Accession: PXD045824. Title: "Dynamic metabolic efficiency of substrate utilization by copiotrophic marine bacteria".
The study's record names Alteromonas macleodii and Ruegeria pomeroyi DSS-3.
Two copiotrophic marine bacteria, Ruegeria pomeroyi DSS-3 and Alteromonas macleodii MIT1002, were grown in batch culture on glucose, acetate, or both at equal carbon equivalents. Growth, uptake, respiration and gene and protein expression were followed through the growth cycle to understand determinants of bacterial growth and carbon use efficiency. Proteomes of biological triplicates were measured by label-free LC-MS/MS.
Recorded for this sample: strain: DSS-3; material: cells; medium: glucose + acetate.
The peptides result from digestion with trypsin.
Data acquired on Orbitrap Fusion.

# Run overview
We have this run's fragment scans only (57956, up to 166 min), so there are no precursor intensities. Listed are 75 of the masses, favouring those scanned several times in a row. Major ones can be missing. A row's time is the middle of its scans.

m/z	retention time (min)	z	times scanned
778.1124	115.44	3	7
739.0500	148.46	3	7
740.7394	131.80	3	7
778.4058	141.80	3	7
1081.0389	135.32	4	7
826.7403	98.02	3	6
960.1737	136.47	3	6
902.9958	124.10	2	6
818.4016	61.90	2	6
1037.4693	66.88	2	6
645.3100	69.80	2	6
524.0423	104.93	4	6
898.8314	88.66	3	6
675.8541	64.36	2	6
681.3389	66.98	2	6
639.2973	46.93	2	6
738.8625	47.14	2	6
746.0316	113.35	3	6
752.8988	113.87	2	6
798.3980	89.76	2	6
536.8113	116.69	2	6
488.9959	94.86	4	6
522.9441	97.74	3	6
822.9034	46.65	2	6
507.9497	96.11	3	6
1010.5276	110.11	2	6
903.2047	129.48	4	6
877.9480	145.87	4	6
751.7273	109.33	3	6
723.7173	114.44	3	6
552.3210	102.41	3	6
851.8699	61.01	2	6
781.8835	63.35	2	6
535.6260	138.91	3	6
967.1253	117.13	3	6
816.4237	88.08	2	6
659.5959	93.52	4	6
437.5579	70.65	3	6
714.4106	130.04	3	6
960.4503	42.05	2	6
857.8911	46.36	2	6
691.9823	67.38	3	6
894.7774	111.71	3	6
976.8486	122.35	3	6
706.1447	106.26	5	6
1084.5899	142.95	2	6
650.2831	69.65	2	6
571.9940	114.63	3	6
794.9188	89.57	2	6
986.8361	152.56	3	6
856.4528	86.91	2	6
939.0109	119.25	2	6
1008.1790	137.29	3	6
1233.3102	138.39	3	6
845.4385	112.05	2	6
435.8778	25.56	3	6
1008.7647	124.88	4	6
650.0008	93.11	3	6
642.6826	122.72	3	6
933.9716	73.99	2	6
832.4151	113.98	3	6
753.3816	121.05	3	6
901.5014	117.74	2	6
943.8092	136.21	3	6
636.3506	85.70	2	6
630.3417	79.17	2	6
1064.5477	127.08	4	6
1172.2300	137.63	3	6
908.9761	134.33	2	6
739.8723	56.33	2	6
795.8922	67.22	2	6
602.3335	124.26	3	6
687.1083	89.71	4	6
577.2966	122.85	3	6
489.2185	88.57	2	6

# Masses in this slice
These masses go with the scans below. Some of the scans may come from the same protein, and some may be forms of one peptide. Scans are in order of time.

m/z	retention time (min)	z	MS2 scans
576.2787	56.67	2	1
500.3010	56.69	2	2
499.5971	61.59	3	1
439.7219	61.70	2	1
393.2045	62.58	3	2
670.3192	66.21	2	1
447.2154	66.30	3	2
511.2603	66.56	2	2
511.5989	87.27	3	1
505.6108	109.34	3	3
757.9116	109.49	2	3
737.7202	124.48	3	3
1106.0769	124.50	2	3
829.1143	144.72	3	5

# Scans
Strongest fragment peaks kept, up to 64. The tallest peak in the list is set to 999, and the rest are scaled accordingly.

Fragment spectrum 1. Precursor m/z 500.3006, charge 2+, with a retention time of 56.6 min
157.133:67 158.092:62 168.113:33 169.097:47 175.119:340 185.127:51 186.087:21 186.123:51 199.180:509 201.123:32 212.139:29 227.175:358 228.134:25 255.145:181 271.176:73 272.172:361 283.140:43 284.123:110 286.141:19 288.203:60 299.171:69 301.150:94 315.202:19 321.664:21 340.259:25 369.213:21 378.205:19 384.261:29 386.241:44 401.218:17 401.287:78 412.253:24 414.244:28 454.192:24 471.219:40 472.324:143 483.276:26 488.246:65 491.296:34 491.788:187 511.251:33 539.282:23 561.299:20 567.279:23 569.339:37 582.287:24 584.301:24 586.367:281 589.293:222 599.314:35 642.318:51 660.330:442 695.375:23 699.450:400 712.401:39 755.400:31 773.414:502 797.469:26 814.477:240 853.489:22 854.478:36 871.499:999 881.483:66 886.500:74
Best hit: KGDLNALIR, probability 99%
Protein: Toluene tolerance family protein (SPO3726, Q5LM38)
Peak labels:
  157.133 AL-CO internal
  158.092 y1-NH3
  168.113 b2-H2O
  169.097 b2-NH3
  175.119 y1
  185.127 AL internal
  186.087 NA internal
  186.123 b2
  199.180 LI-CO internal
  227.175 LI internal
  228.134 LN internal
  271.176 y2-NH3
  283.140 b3-H2O
  284.123 b3-NH3
  286.141 GDL internal
  288.203 y2
  299.171 LNA internal
  301.150 b3
  384.261 y3-NH3
  401.287 y3
  412.253 LNAL internal
  472.324 y4
  491.296 p-H2O(2+)
  491.788 p-NH3(2+)
  511.251 b5-NH3
  569.339 y5-NH3
  582.287 b6-NH3
  586.367 y5
  599.314 b6
  695.375 b7-NH3
  699.450 y6
  712.401 b7
  814.477 y7
  853.489 y8-H2O
  854.478 y8-NH3
  871.499 y8

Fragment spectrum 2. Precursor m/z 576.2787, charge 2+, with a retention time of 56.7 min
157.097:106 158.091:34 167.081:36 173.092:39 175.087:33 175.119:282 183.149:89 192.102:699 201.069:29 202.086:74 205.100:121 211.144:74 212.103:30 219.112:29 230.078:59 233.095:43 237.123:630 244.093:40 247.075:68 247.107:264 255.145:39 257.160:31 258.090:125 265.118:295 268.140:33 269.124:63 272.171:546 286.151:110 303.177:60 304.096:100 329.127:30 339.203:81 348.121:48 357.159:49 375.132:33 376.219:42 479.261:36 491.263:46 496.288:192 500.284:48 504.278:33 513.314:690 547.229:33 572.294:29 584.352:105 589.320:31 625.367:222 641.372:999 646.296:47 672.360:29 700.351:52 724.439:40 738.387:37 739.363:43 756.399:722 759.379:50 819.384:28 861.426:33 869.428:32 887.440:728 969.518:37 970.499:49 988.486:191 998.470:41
Best hit: YTMDGAPIQR, probability 99%
Protein: PAN domain protein (SPO0133, Q5LWT4)
Peak labels:
  158.091 y1-NH3
  175.119 y1
  183.149 PI-CO internal
  205.100 TM-CO internal
  211.144 PI internal
  233.095 TM internal
  237.123 a2
  244.093 DGA internal
  247.075 MD internal
  247.107 b2-H2O
  265.118 b2
  286.151 y2-NH3
  303.177 y2
  304.096 MDG internal
  339.203 PIQ internal
  348.121 TMD internal
  375.132 MDGA internal
  496.288 y4-NH3
  513.314 y4
  584.352 y5
  641.372 y6
  738.387 y7-H2O
  756.399 y7
  869.428 y8-H2O
  887.440 y8
  988.486 y9
Probably mixed in: FRPNGQYDEIQASAK (3+, m/z 575.28): y4 376.219, y5 504.278, b5 572.294, b6 700.351, y8 861.426

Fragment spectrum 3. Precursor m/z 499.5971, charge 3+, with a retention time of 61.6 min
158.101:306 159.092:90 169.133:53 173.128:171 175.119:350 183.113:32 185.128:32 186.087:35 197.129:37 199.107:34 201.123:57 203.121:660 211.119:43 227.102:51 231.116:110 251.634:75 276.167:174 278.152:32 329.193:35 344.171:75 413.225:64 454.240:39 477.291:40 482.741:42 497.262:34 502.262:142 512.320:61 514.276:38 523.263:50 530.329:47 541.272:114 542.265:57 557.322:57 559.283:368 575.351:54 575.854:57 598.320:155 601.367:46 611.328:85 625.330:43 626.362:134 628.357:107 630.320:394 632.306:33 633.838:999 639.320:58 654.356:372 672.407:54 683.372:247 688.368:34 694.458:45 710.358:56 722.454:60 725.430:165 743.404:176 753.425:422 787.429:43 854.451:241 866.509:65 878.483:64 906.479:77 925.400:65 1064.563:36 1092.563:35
Best hit: MVAGQRPEAPVWR, probability 99%
Protein: PAN domain protein (SPO0133, Q5LWT4)
Peak labels:
  159.092 imm W
  169.133 PV-CO internal
  175.119 y1
  186.087 GQ internal
  197.129 PV internal
  199.107 PE-CO internal
  203.121 a2
  227.102 PE internal
  231.116 b2
  344.171 y2-NH3
  413.225 AGQR internal
  497.262 y8-NH3(2+)
  557.322 y4
  598.320 y10(2+)
  611.328 y5-NH3
  625.330 b6-H2O
  628.357 y5
  633.838 y11(2+)
  683.372 y12(2+)
  854.451 y7
Probably mixed in: ARPESLVIAGPETR (3+, m/z 499.28): y2 276.167, b4 454.240, y4 502.262, b5 541.272, y5 559.283, y6 630.320, b6 654.356, y7 743.404, b7 753.425, b8 866.509

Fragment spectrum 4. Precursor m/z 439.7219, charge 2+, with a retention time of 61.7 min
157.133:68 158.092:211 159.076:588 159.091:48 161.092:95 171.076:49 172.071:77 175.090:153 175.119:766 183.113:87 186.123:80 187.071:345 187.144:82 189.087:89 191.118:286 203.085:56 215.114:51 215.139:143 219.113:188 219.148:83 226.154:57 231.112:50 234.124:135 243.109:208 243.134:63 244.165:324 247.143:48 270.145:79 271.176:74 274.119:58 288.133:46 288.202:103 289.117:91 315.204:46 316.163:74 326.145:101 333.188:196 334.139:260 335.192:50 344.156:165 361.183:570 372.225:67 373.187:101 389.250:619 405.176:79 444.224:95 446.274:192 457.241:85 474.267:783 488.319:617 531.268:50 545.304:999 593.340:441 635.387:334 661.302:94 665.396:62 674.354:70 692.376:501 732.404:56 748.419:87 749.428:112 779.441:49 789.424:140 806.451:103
Best hit: DAFAIGER, probability 99%
Protein: PAN domain protein (SPO0133, Q5LWT4)
Peak labels:
  158.092 y1-NH3
  159.076 a2
  175.119 y1
  187.071 b2
  191.118 AF-CO internal
  219.113 AF internal
  334.139 b3
  344.156 y3-NH3
  361.183 y3
  405.176 b4
  457.241 y4-NH3
  474.267 y4
  545.304 y5
  692.376 y6
Probably mixed in: AGNFVTLR (2+, m/z 439.25): b3 243.109, y2 288.202, y3 389.250, y4 488.319, y5 635.387, y6 749.428, y7 806.451

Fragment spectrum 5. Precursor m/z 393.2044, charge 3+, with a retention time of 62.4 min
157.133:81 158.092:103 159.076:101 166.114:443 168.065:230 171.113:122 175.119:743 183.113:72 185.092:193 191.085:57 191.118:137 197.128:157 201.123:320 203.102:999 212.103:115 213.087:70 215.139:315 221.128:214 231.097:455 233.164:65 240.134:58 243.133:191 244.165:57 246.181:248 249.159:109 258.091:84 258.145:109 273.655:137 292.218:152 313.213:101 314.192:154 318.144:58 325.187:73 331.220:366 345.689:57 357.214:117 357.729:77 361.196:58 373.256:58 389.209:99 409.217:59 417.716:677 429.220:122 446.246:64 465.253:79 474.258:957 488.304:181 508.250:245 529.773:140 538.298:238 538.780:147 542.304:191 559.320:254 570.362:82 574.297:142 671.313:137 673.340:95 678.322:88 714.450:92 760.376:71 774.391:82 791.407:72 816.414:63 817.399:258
Best hit: TEIGSMLDRR, probability 99%
Protein: Toluene tolerance family protein (SPO3726, Q5LM38)
Peak labels:
  158.092 y1-NH3
  166.114 y2(2+)
  171.113 IG internal
  175.119 y1
  203.102 a2
  213.087 b2-H2O
  215.139 EI-CO internal
  231.097 b2
  240.134 IGS-H2O internal
  243.133 EI internal
  258.145 IGS internal
  314.192 y2-NH3
  331.220 y2
  345.689 y5(2+)
  389.209 y6(2+)
  417.716 y7(2+)
  429.220 y3-NH3
  446.246 y3
  465.253 y8-H2O(2+)
  474.258 y8(2+)
  529.773 y9-H2O(2+)
  538.780 y9(2+)
  542.304 y4-NH3
  673.340 y5-NH3
  760.376 y6-NH3
  816.414 y7-H2O
  817.399 y7-NH3

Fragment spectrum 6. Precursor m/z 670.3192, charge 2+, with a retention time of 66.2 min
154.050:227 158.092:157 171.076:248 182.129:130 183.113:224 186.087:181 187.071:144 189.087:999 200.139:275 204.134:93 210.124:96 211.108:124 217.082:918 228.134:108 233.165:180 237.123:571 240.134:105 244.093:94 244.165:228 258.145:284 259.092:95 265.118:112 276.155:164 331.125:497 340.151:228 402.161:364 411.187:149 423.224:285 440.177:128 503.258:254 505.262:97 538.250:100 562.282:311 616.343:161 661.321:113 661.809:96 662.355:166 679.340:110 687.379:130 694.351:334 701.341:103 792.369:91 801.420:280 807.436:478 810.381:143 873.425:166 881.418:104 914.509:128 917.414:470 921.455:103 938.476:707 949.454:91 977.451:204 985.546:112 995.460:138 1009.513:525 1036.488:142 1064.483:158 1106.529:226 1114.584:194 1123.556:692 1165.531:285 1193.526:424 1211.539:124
Best hit: SENAMIRDFEK, probability 99%
Protein: Toluene tolerance family protein (SPO3726, Q5LM38)
Peak labels:
  158.092 NA-CO internal
  186.087 NA internal
  189.087 a2
  217.082 b2
  244.093 EN internal
  258.145 y2-H2O
  276.155 y2
  331.125 b3
  402.161 b4
  423.224 y3
  505.262 y8(2+)
  538.250 y4
  562.282 y9(2+)
  661.809 p-NH3(2+)
  694.351 y5
  807.436 y6
  917.414 b8
  921.455 y7-NH3
  938.476 y7
  1009.513 y8
  1036.488 a9
  1064.483 b9
  1106.529 y9-NH3
  1123.556 y9
  1165.531 a10
  1193.526 b10

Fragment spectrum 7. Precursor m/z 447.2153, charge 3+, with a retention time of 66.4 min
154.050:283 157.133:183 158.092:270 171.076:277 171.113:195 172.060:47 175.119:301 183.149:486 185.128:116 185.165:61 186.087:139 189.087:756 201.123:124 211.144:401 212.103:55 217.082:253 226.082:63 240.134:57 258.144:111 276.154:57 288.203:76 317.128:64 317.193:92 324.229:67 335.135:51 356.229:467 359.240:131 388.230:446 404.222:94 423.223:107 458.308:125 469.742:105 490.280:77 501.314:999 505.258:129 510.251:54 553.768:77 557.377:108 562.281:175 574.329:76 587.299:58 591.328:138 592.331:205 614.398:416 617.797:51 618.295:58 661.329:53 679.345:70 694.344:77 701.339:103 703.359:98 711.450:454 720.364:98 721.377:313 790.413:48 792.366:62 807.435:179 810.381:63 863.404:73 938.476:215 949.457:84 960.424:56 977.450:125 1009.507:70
The same neutral mass as scan 6, at another charge and at about the same time. Shared peaks include that scan's y2, y3, y5, y6, y7, y8, y8(2+) and y9(2+).
Best hit: SENAMIRDFEK, probability 99%
Protein: Toluene tolerance family protein (SPO3726, Q5LM38)
Peak labels:
  189.087 a2
  217.082 b2
  258.144 y2-H2O
  276.154 y2
  317.128 NAM internal
  404.222 y6(2+)
  423.223 y3
  469.742 y7(2+)
  505.258 y8(2+)
  553.768 y9-NH3(2+)
  562.281 y9(2+)
  617.797 y10-H2O(2+)
  618.295 y10-NH3(2+)
  694.344 y5
  790.413 y6-NH3
  807.435 y6
  938.476 y7
  1009.507 y8

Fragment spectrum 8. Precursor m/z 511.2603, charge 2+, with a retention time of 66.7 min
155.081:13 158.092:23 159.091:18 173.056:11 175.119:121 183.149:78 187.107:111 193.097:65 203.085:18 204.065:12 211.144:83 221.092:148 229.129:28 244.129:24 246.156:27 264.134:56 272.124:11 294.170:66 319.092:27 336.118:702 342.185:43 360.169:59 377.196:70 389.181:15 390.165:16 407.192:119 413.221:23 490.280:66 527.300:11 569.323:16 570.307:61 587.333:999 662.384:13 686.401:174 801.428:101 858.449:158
Best hit: YGDVPIMAR, probability 99%
Protein: Toluene tolerance family protein (SPO3726, Q5LM38)
Peak labels:
  158.092 y1-NH3
  173.056 GD internal
  175.119 y1
  183.149 PI-CO internal
  193.097 a2
  203.085 MA internal
  211.144 PI internal
  221.092 b2
  229.129 y2-NH3
  246.156 y2
  272.124 GDV internal
  294.170 y5(2+)
  336.118 b3
  342.185 PIM internal
  360.169 y3-NH3
  377.196 y3
  413.221 PIMA internal
  490.280 y4
  570.307 y5-NH3
  587.333 y5
  686.401 y6
  801.428 y7
  858.449 y8

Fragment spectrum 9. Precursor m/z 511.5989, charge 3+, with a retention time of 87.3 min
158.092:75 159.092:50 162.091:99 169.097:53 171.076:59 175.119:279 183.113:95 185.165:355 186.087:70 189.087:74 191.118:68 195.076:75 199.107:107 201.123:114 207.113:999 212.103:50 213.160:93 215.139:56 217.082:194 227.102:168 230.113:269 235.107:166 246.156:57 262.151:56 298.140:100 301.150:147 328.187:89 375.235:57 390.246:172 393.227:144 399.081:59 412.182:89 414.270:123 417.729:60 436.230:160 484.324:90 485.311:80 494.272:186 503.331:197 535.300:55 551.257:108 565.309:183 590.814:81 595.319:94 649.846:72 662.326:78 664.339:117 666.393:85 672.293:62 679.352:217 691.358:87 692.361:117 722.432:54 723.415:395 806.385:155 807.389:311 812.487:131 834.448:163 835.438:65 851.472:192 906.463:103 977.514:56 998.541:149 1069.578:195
Best hit: SFTQAFQGYISRK, probability 99%
Protein: Toluene tolerance family protein (SPO3726, Q5LM38)
Peak labels:
  207.113 a2
  235.107 b2
  301.150 TQA internal
  390.246 y3
  417.729 y7-NH3(2+)
  503.331 y4
  590.814 y10-NH3(2+)
  649.846 y11(2+)
  666.393 y5
  723.415 y6
  834.448 y7-NH3
  851.472 y7
  998.541 y8
  1069.578 y9

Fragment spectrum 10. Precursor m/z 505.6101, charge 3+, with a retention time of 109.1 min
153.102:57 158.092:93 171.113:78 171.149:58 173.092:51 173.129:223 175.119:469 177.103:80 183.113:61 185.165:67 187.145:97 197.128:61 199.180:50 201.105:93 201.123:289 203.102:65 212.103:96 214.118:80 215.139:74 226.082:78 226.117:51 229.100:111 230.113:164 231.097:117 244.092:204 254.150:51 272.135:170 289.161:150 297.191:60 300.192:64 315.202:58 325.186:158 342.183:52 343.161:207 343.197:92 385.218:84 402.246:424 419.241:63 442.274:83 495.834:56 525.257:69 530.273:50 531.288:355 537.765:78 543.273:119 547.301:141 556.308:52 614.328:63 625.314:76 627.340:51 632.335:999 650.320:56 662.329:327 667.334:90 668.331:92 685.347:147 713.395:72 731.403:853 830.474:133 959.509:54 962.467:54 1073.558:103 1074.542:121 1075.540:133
Best hit: AASLVNEVVTEINR, probability 99%
Protein: Toluene tolerance family protein (SPO3726, Q5LM38)
Peak labels:
  158.092 y1-NH3
  173.129 SL-CO internal
  175.119 y1
  183.113 SL-H2O internal
  201.123 SL internal
  203.102 TE-CO internal
  212.103 b3-H2O
  214.118 VN internal
  226.082 NE-H2O internal
  230.113 b3
  231.097 TE internal
  244.092 NE internal
  272.135 y2-NH3
  289.161 y2
  300.192 SLV internal
  315.202 a4
  325.186 b4-H2O
  343.161 VNE internal
  343.197 b4
  385.218 y3-NH3
  402.246 y3
  531.288 y4
  556.308 b6
  614.328 y5-H2O
  632.335 y5
  667.334 b7-H2O
  668.331 b7-NH3
  685.347 b7
  713.395 y6-H2O
  731.403 y6
  830.474 y7
  959.509 y8
  1073.558 y9

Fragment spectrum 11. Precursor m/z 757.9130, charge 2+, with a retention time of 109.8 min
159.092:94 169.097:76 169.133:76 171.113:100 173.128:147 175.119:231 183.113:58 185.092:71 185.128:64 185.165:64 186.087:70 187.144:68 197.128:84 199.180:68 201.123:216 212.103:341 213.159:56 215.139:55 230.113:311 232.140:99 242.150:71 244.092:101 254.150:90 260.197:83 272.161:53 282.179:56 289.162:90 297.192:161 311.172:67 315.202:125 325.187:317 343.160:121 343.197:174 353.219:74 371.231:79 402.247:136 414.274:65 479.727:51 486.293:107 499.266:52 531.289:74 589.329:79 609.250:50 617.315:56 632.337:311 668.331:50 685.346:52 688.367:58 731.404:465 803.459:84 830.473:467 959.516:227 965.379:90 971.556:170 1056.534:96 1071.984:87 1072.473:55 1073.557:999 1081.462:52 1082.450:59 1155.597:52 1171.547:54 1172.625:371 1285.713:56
Same neutral mass as scan 10, in a different charge state. The peaks in common include that scan's y2, y3, y4, y5, y6, y7, y8 and y9.
Best hit: AASLVNEVVTEINR, probability 99%
Protein: Toluene tolerance family protein (SPO3726, Q5LM38)
Peak labels:
  173.128 SL-CO internal
  175.119 y1
  183.113 SL-H2O internal
  185.165 LV-CO internal
  201.123 SL internal
  212.103 b3-H2O
  213.159 LV internal
  230.113 b3
  244.092 NE internal
  254.150 ASL-H2O internal
  272.161 ASL internal
  289.162 y2
  315.202 a4
  325.187 b4-H2O
  343.160 VNE internal
  343.197 b4
  371.231 ASLV internal
  402.247 y3
  531.289 y4
  632.337 y5
  668.331 b7-NH3
  685.346 b7
  731.404 y6
  830.473 y7
  959.516 y8
  1056.534 y9-NH3
  1073.557 y9
  1155.597 y10-NH3
  1172.625 y10
  1285.713 y11

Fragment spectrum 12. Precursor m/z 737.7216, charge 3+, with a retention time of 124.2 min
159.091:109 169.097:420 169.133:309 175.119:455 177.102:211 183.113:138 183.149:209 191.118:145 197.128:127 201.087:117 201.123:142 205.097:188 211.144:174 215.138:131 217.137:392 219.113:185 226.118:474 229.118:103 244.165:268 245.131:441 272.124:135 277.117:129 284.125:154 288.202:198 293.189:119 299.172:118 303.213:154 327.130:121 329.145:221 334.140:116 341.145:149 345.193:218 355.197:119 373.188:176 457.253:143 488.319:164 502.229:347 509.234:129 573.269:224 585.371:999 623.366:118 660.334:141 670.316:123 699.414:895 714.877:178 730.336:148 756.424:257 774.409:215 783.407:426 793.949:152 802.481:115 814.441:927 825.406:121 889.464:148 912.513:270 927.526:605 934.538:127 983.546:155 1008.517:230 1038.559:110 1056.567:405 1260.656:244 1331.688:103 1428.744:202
Best hit: LMVNDPLPAGFEIDNPSLLR, probability 99%
Protein: PAN domain protein (SPO0133, Q5LWT4)
Peak labels:
  169.097 PA internal
  175.119 y1
  177.102 GF-CO internal
  183.113 SL-H2O internal
  183.149 PL-CO internal
  201.123 SL internal
  205.097 GF internal
  211.144 PL internal
  217.137 a2
  226.118 PAG internal
  229.118 ID internal
  245.131 b2
  277.117 FE internal
  288.202 y2
  293.189 y5(2+)
  327.130 NDP internal
  329.145 VND internal
  334.140 GFE internal
  373.188 PAGF internal
  488.319 y4
  502.229 PAGFE internal
  573.269 b5
  585.371 y5
  670.316 b6
  699.414 y6
  714.877 y13(2+)
  783.407 b7
  814.441 y7
  927.526 y8
  1008.517 b10
  1038.559 y9-H2O
  1056.567 y9
  1260.656 y11
  1331.688 y12
  1428.744 y13

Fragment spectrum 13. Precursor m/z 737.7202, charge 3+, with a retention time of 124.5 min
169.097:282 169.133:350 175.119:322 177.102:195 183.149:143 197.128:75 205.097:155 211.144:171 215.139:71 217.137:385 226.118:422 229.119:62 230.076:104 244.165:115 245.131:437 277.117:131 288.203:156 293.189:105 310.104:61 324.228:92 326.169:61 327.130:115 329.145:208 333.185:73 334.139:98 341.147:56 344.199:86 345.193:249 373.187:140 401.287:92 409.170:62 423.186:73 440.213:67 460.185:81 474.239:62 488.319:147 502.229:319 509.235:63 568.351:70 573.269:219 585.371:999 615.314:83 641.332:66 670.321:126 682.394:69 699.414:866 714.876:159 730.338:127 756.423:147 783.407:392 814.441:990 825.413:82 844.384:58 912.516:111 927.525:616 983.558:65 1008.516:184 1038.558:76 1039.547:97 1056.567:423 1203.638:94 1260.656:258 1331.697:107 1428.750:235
The same precursor as scan 12 and at about the same time. The peaks in common include scan 12's y6, y7, y8, y9, y11, y12, y13 and y13(2+).
Best hit: LMVNDPLPAGFEIDNPSLLR, probability 99%
Protein: PAN domain protein (SPO0133, Q5LWT4)
Peak labels:
  169.097 PA internal
  175.119 y1
  177.102 GF-CO internal
  183.149 PL-CO internal
  205.097 GF internal
  211.144 PL internal
  217.137 a2
  226.118 PAG internal
  229.119 ID internal
  230.076 ND internal
  245.131 b2
  277.117 FE internal
  288.203 y2
  293.189 y5(2+)
  326.169 DPL internal
  327.130 NDP internal
  329.145 VND internal
  334.139 GFE internal
  344.199 b3
  373.187 PAGF internal
  401.287 y3
  440.213 NDPL internal
  460.185 MVND internal
  488.319 y4
  502.229 PAGFE internal
  568.351 y5-NH3
  573.269 b5
  585.371 y5
  615.314 PAGFEI internal
  670.321 b6
  682.394 y6-NH3
  699.414 y6
  714.876 y13(2+)
  783.407 b7
  814.441 y7
  927.525 y8
  1008.516 b10
  1038.558 y9-H2O
  1039.547 y9-NH3
  1056.567 y9
  1203.638 y10
  1260.656 y11
  1331.697 y12
  1428.750 y13

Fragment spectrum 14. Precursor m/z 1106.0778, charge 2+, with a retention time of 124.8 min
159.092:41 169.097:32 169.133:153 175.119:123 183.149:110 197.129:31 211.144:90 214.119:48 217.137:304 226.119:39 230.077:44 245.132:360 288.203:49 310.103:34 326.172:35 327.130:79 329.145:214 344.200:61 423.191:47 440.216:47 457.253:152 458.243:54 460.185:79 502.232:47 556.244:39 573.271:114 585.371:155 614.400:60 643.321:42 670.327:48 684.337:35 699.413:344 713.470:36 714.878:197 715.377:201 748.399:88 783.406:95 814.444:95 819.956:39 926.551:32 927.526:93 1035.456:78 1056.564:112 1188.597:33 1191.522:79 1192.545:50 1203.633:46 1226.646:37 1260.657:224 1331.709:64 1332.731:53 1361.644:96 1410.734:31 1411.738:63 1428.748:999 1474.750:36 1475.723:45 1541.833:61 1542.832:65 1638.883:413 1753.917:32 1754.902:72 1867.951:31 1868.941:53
The same neutral mass as scan 12, at another charge. Recurring here: scan 12's y5, y6, y7, y8, y9, y11, y13 and y13(2+).
Best hit: LMVNDPLPAGFEIDNPSLLR, probability 99%
Protein: PAN domain protein (SPO0133, Q5LWT4)
Peak labels:
  169.097 PA internal
  175.119 y1
  183.149 PL-CO internal
  211.144 PL internal
  214.119 VN internal
  217.137 a2
  226.119 PAG internal
  230.077 ND internal
  245.132 b2
  288.203 y2
  326.172 DPL internal
  327.130 NDP internal
  329.145 VND internal
  344.200 b3
  440.216 NDPL internal
  458.243 b4
  460.185 MVND internal
  502.232 PAGFE internal
  556.244 b5-NH3
  573.271 b5
  585.371 y5
  670.327 b6
  699.413 y6
  714.878 y13(2+)
  715.377 y13(2+)+i
  783.406 b7
  814.444 y7
  927.526 y8
  1056.564 y9
  1203.633 y10
  1260.657 y11
  1410.734 y13-H2O
  1428.748 y13
  1541.833 y14
  1542.832 y14+i
  1638.883 y15
  1753.917 y16
  1867.951 y17
  1868.941 y17+i

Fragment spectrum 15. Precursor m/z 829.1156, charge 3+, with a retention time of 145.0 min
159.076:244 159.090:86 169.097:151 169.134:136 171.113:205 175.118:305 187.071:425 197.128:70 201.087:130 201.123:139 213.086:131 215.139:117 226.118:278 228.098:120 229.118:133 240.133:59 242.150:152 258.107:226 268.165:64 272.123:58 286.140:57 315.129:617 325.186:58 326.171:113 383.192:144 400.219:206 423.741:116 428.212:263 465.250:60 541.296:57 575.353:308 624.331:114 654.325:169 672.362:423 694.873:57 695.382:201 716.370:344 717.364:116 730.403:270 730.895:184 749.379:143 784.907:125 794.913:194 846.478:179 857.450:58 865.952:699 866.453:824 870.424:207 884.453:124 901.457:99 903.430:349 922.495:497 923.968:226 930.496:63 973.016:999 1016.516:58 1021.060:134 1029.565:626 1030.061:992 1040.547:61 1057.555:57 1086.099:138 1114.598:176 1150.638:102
Best hit: DAAGLLTLAAEAGSAVIDRDSLISR, probability 99%
Protein: PAN domain protein (SPO0133, Q5LWT4)
Peak labels:
  159.076 a2
  171.113 GL internal
  175.118 y1
  187.071 b2
  197.128 LT-H2O internal
  201.087 AE internal
  201.123 SL internal
  215.139 LT internal
  229.118 ID internal
  242.150 AGL internal
  258.107 b3
  272.123 AAE internal
  315.129 b4
  400.219 a5
  423.741 y7(2+)
  428.212 b5
  541.296 b6
  575.353 y5
  624.331 b7-H2O
  672.362 y6-H2O
  694.873 y13(2+)
  730.403 y14(2+)
  794.913 y15(2+)
  846.478 y7
  865.952 y17(2+)
  866.453 y17(2+)+i
  922.495 y18(2+)
  973.016 y19(2+)
  1029.565 y20(2+)
  1030.061 y20(2+)+i
  1057.555 y9-NH3
  1086.099 y21(2+)
  1114.598 y22(2+)

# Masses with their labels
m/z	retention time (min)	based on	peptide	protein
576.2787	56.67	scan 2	YTMDGAPIQR	PAN domain protein (Q5LWT4)
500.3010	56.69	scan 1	KGDLNALIR	Toluene tolerance family protein (Q5LM38)
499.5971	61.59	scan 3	MVAGQRPEAPVWR	PAN domain protein (Q5LWT4)
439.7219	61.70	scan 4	DAFAIGER	PAN domain protein (Q5LWT4)
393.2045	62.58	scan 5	TEIGSMLDRR	Toluene tolerance family protein (Q5LM38)
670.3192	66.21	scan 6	SENAMIRDFEK	Toluene tolerance family protein (Q5LM38)
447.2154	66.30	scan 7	SENAMIRDFEK	Toluene tolerance family protein (Q5LM38)
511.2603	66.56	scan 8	YGDVPIMAR	Toluene tolerance family protein (Q5LM38)
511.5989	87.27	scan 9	SFTQAFQGYISRK	Toluene tolerance family protein (Q5LM38)
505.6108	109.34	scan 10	AASLVNEVVTEINR	Toluene tolerance family protein (Q5LM38)
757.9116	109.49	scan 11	AASLVNEVVTEINR	Toluene tolerance family protein (Q5LM38)
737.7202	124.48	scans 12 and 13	LMVNDPLPAGFEIDNPSLLR	PAN domain protein (Q5LWT4)
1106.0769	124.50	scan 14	LMVNDPLPAGFEIDNPSLLR	PAN domain protein (Q5LWT4)
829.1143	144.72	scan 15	DAAGLLTLAAEAGSAVIDRDSLISR	PAN domain protein (Q5LWT4)

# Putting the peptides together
- Scans 1, 5, 6, 7, 8, 9, 10 and 11: 6 peptides of Toluene tolerance family protein (SPO3726, Q5LM38). These scans cover residues 36-49, 56-66, 71-79, 96-108 and 178-196 of its 202 residues.
- Scans 2, 3, 4, 12, 13, 14 and 15: 5 peptides of PAN domain protein (SPO0133, Q5LWT4). These scans cover residues 1538-1550, 1559-1583, 1676-1693 and 1710-1729 of its 1808 residues.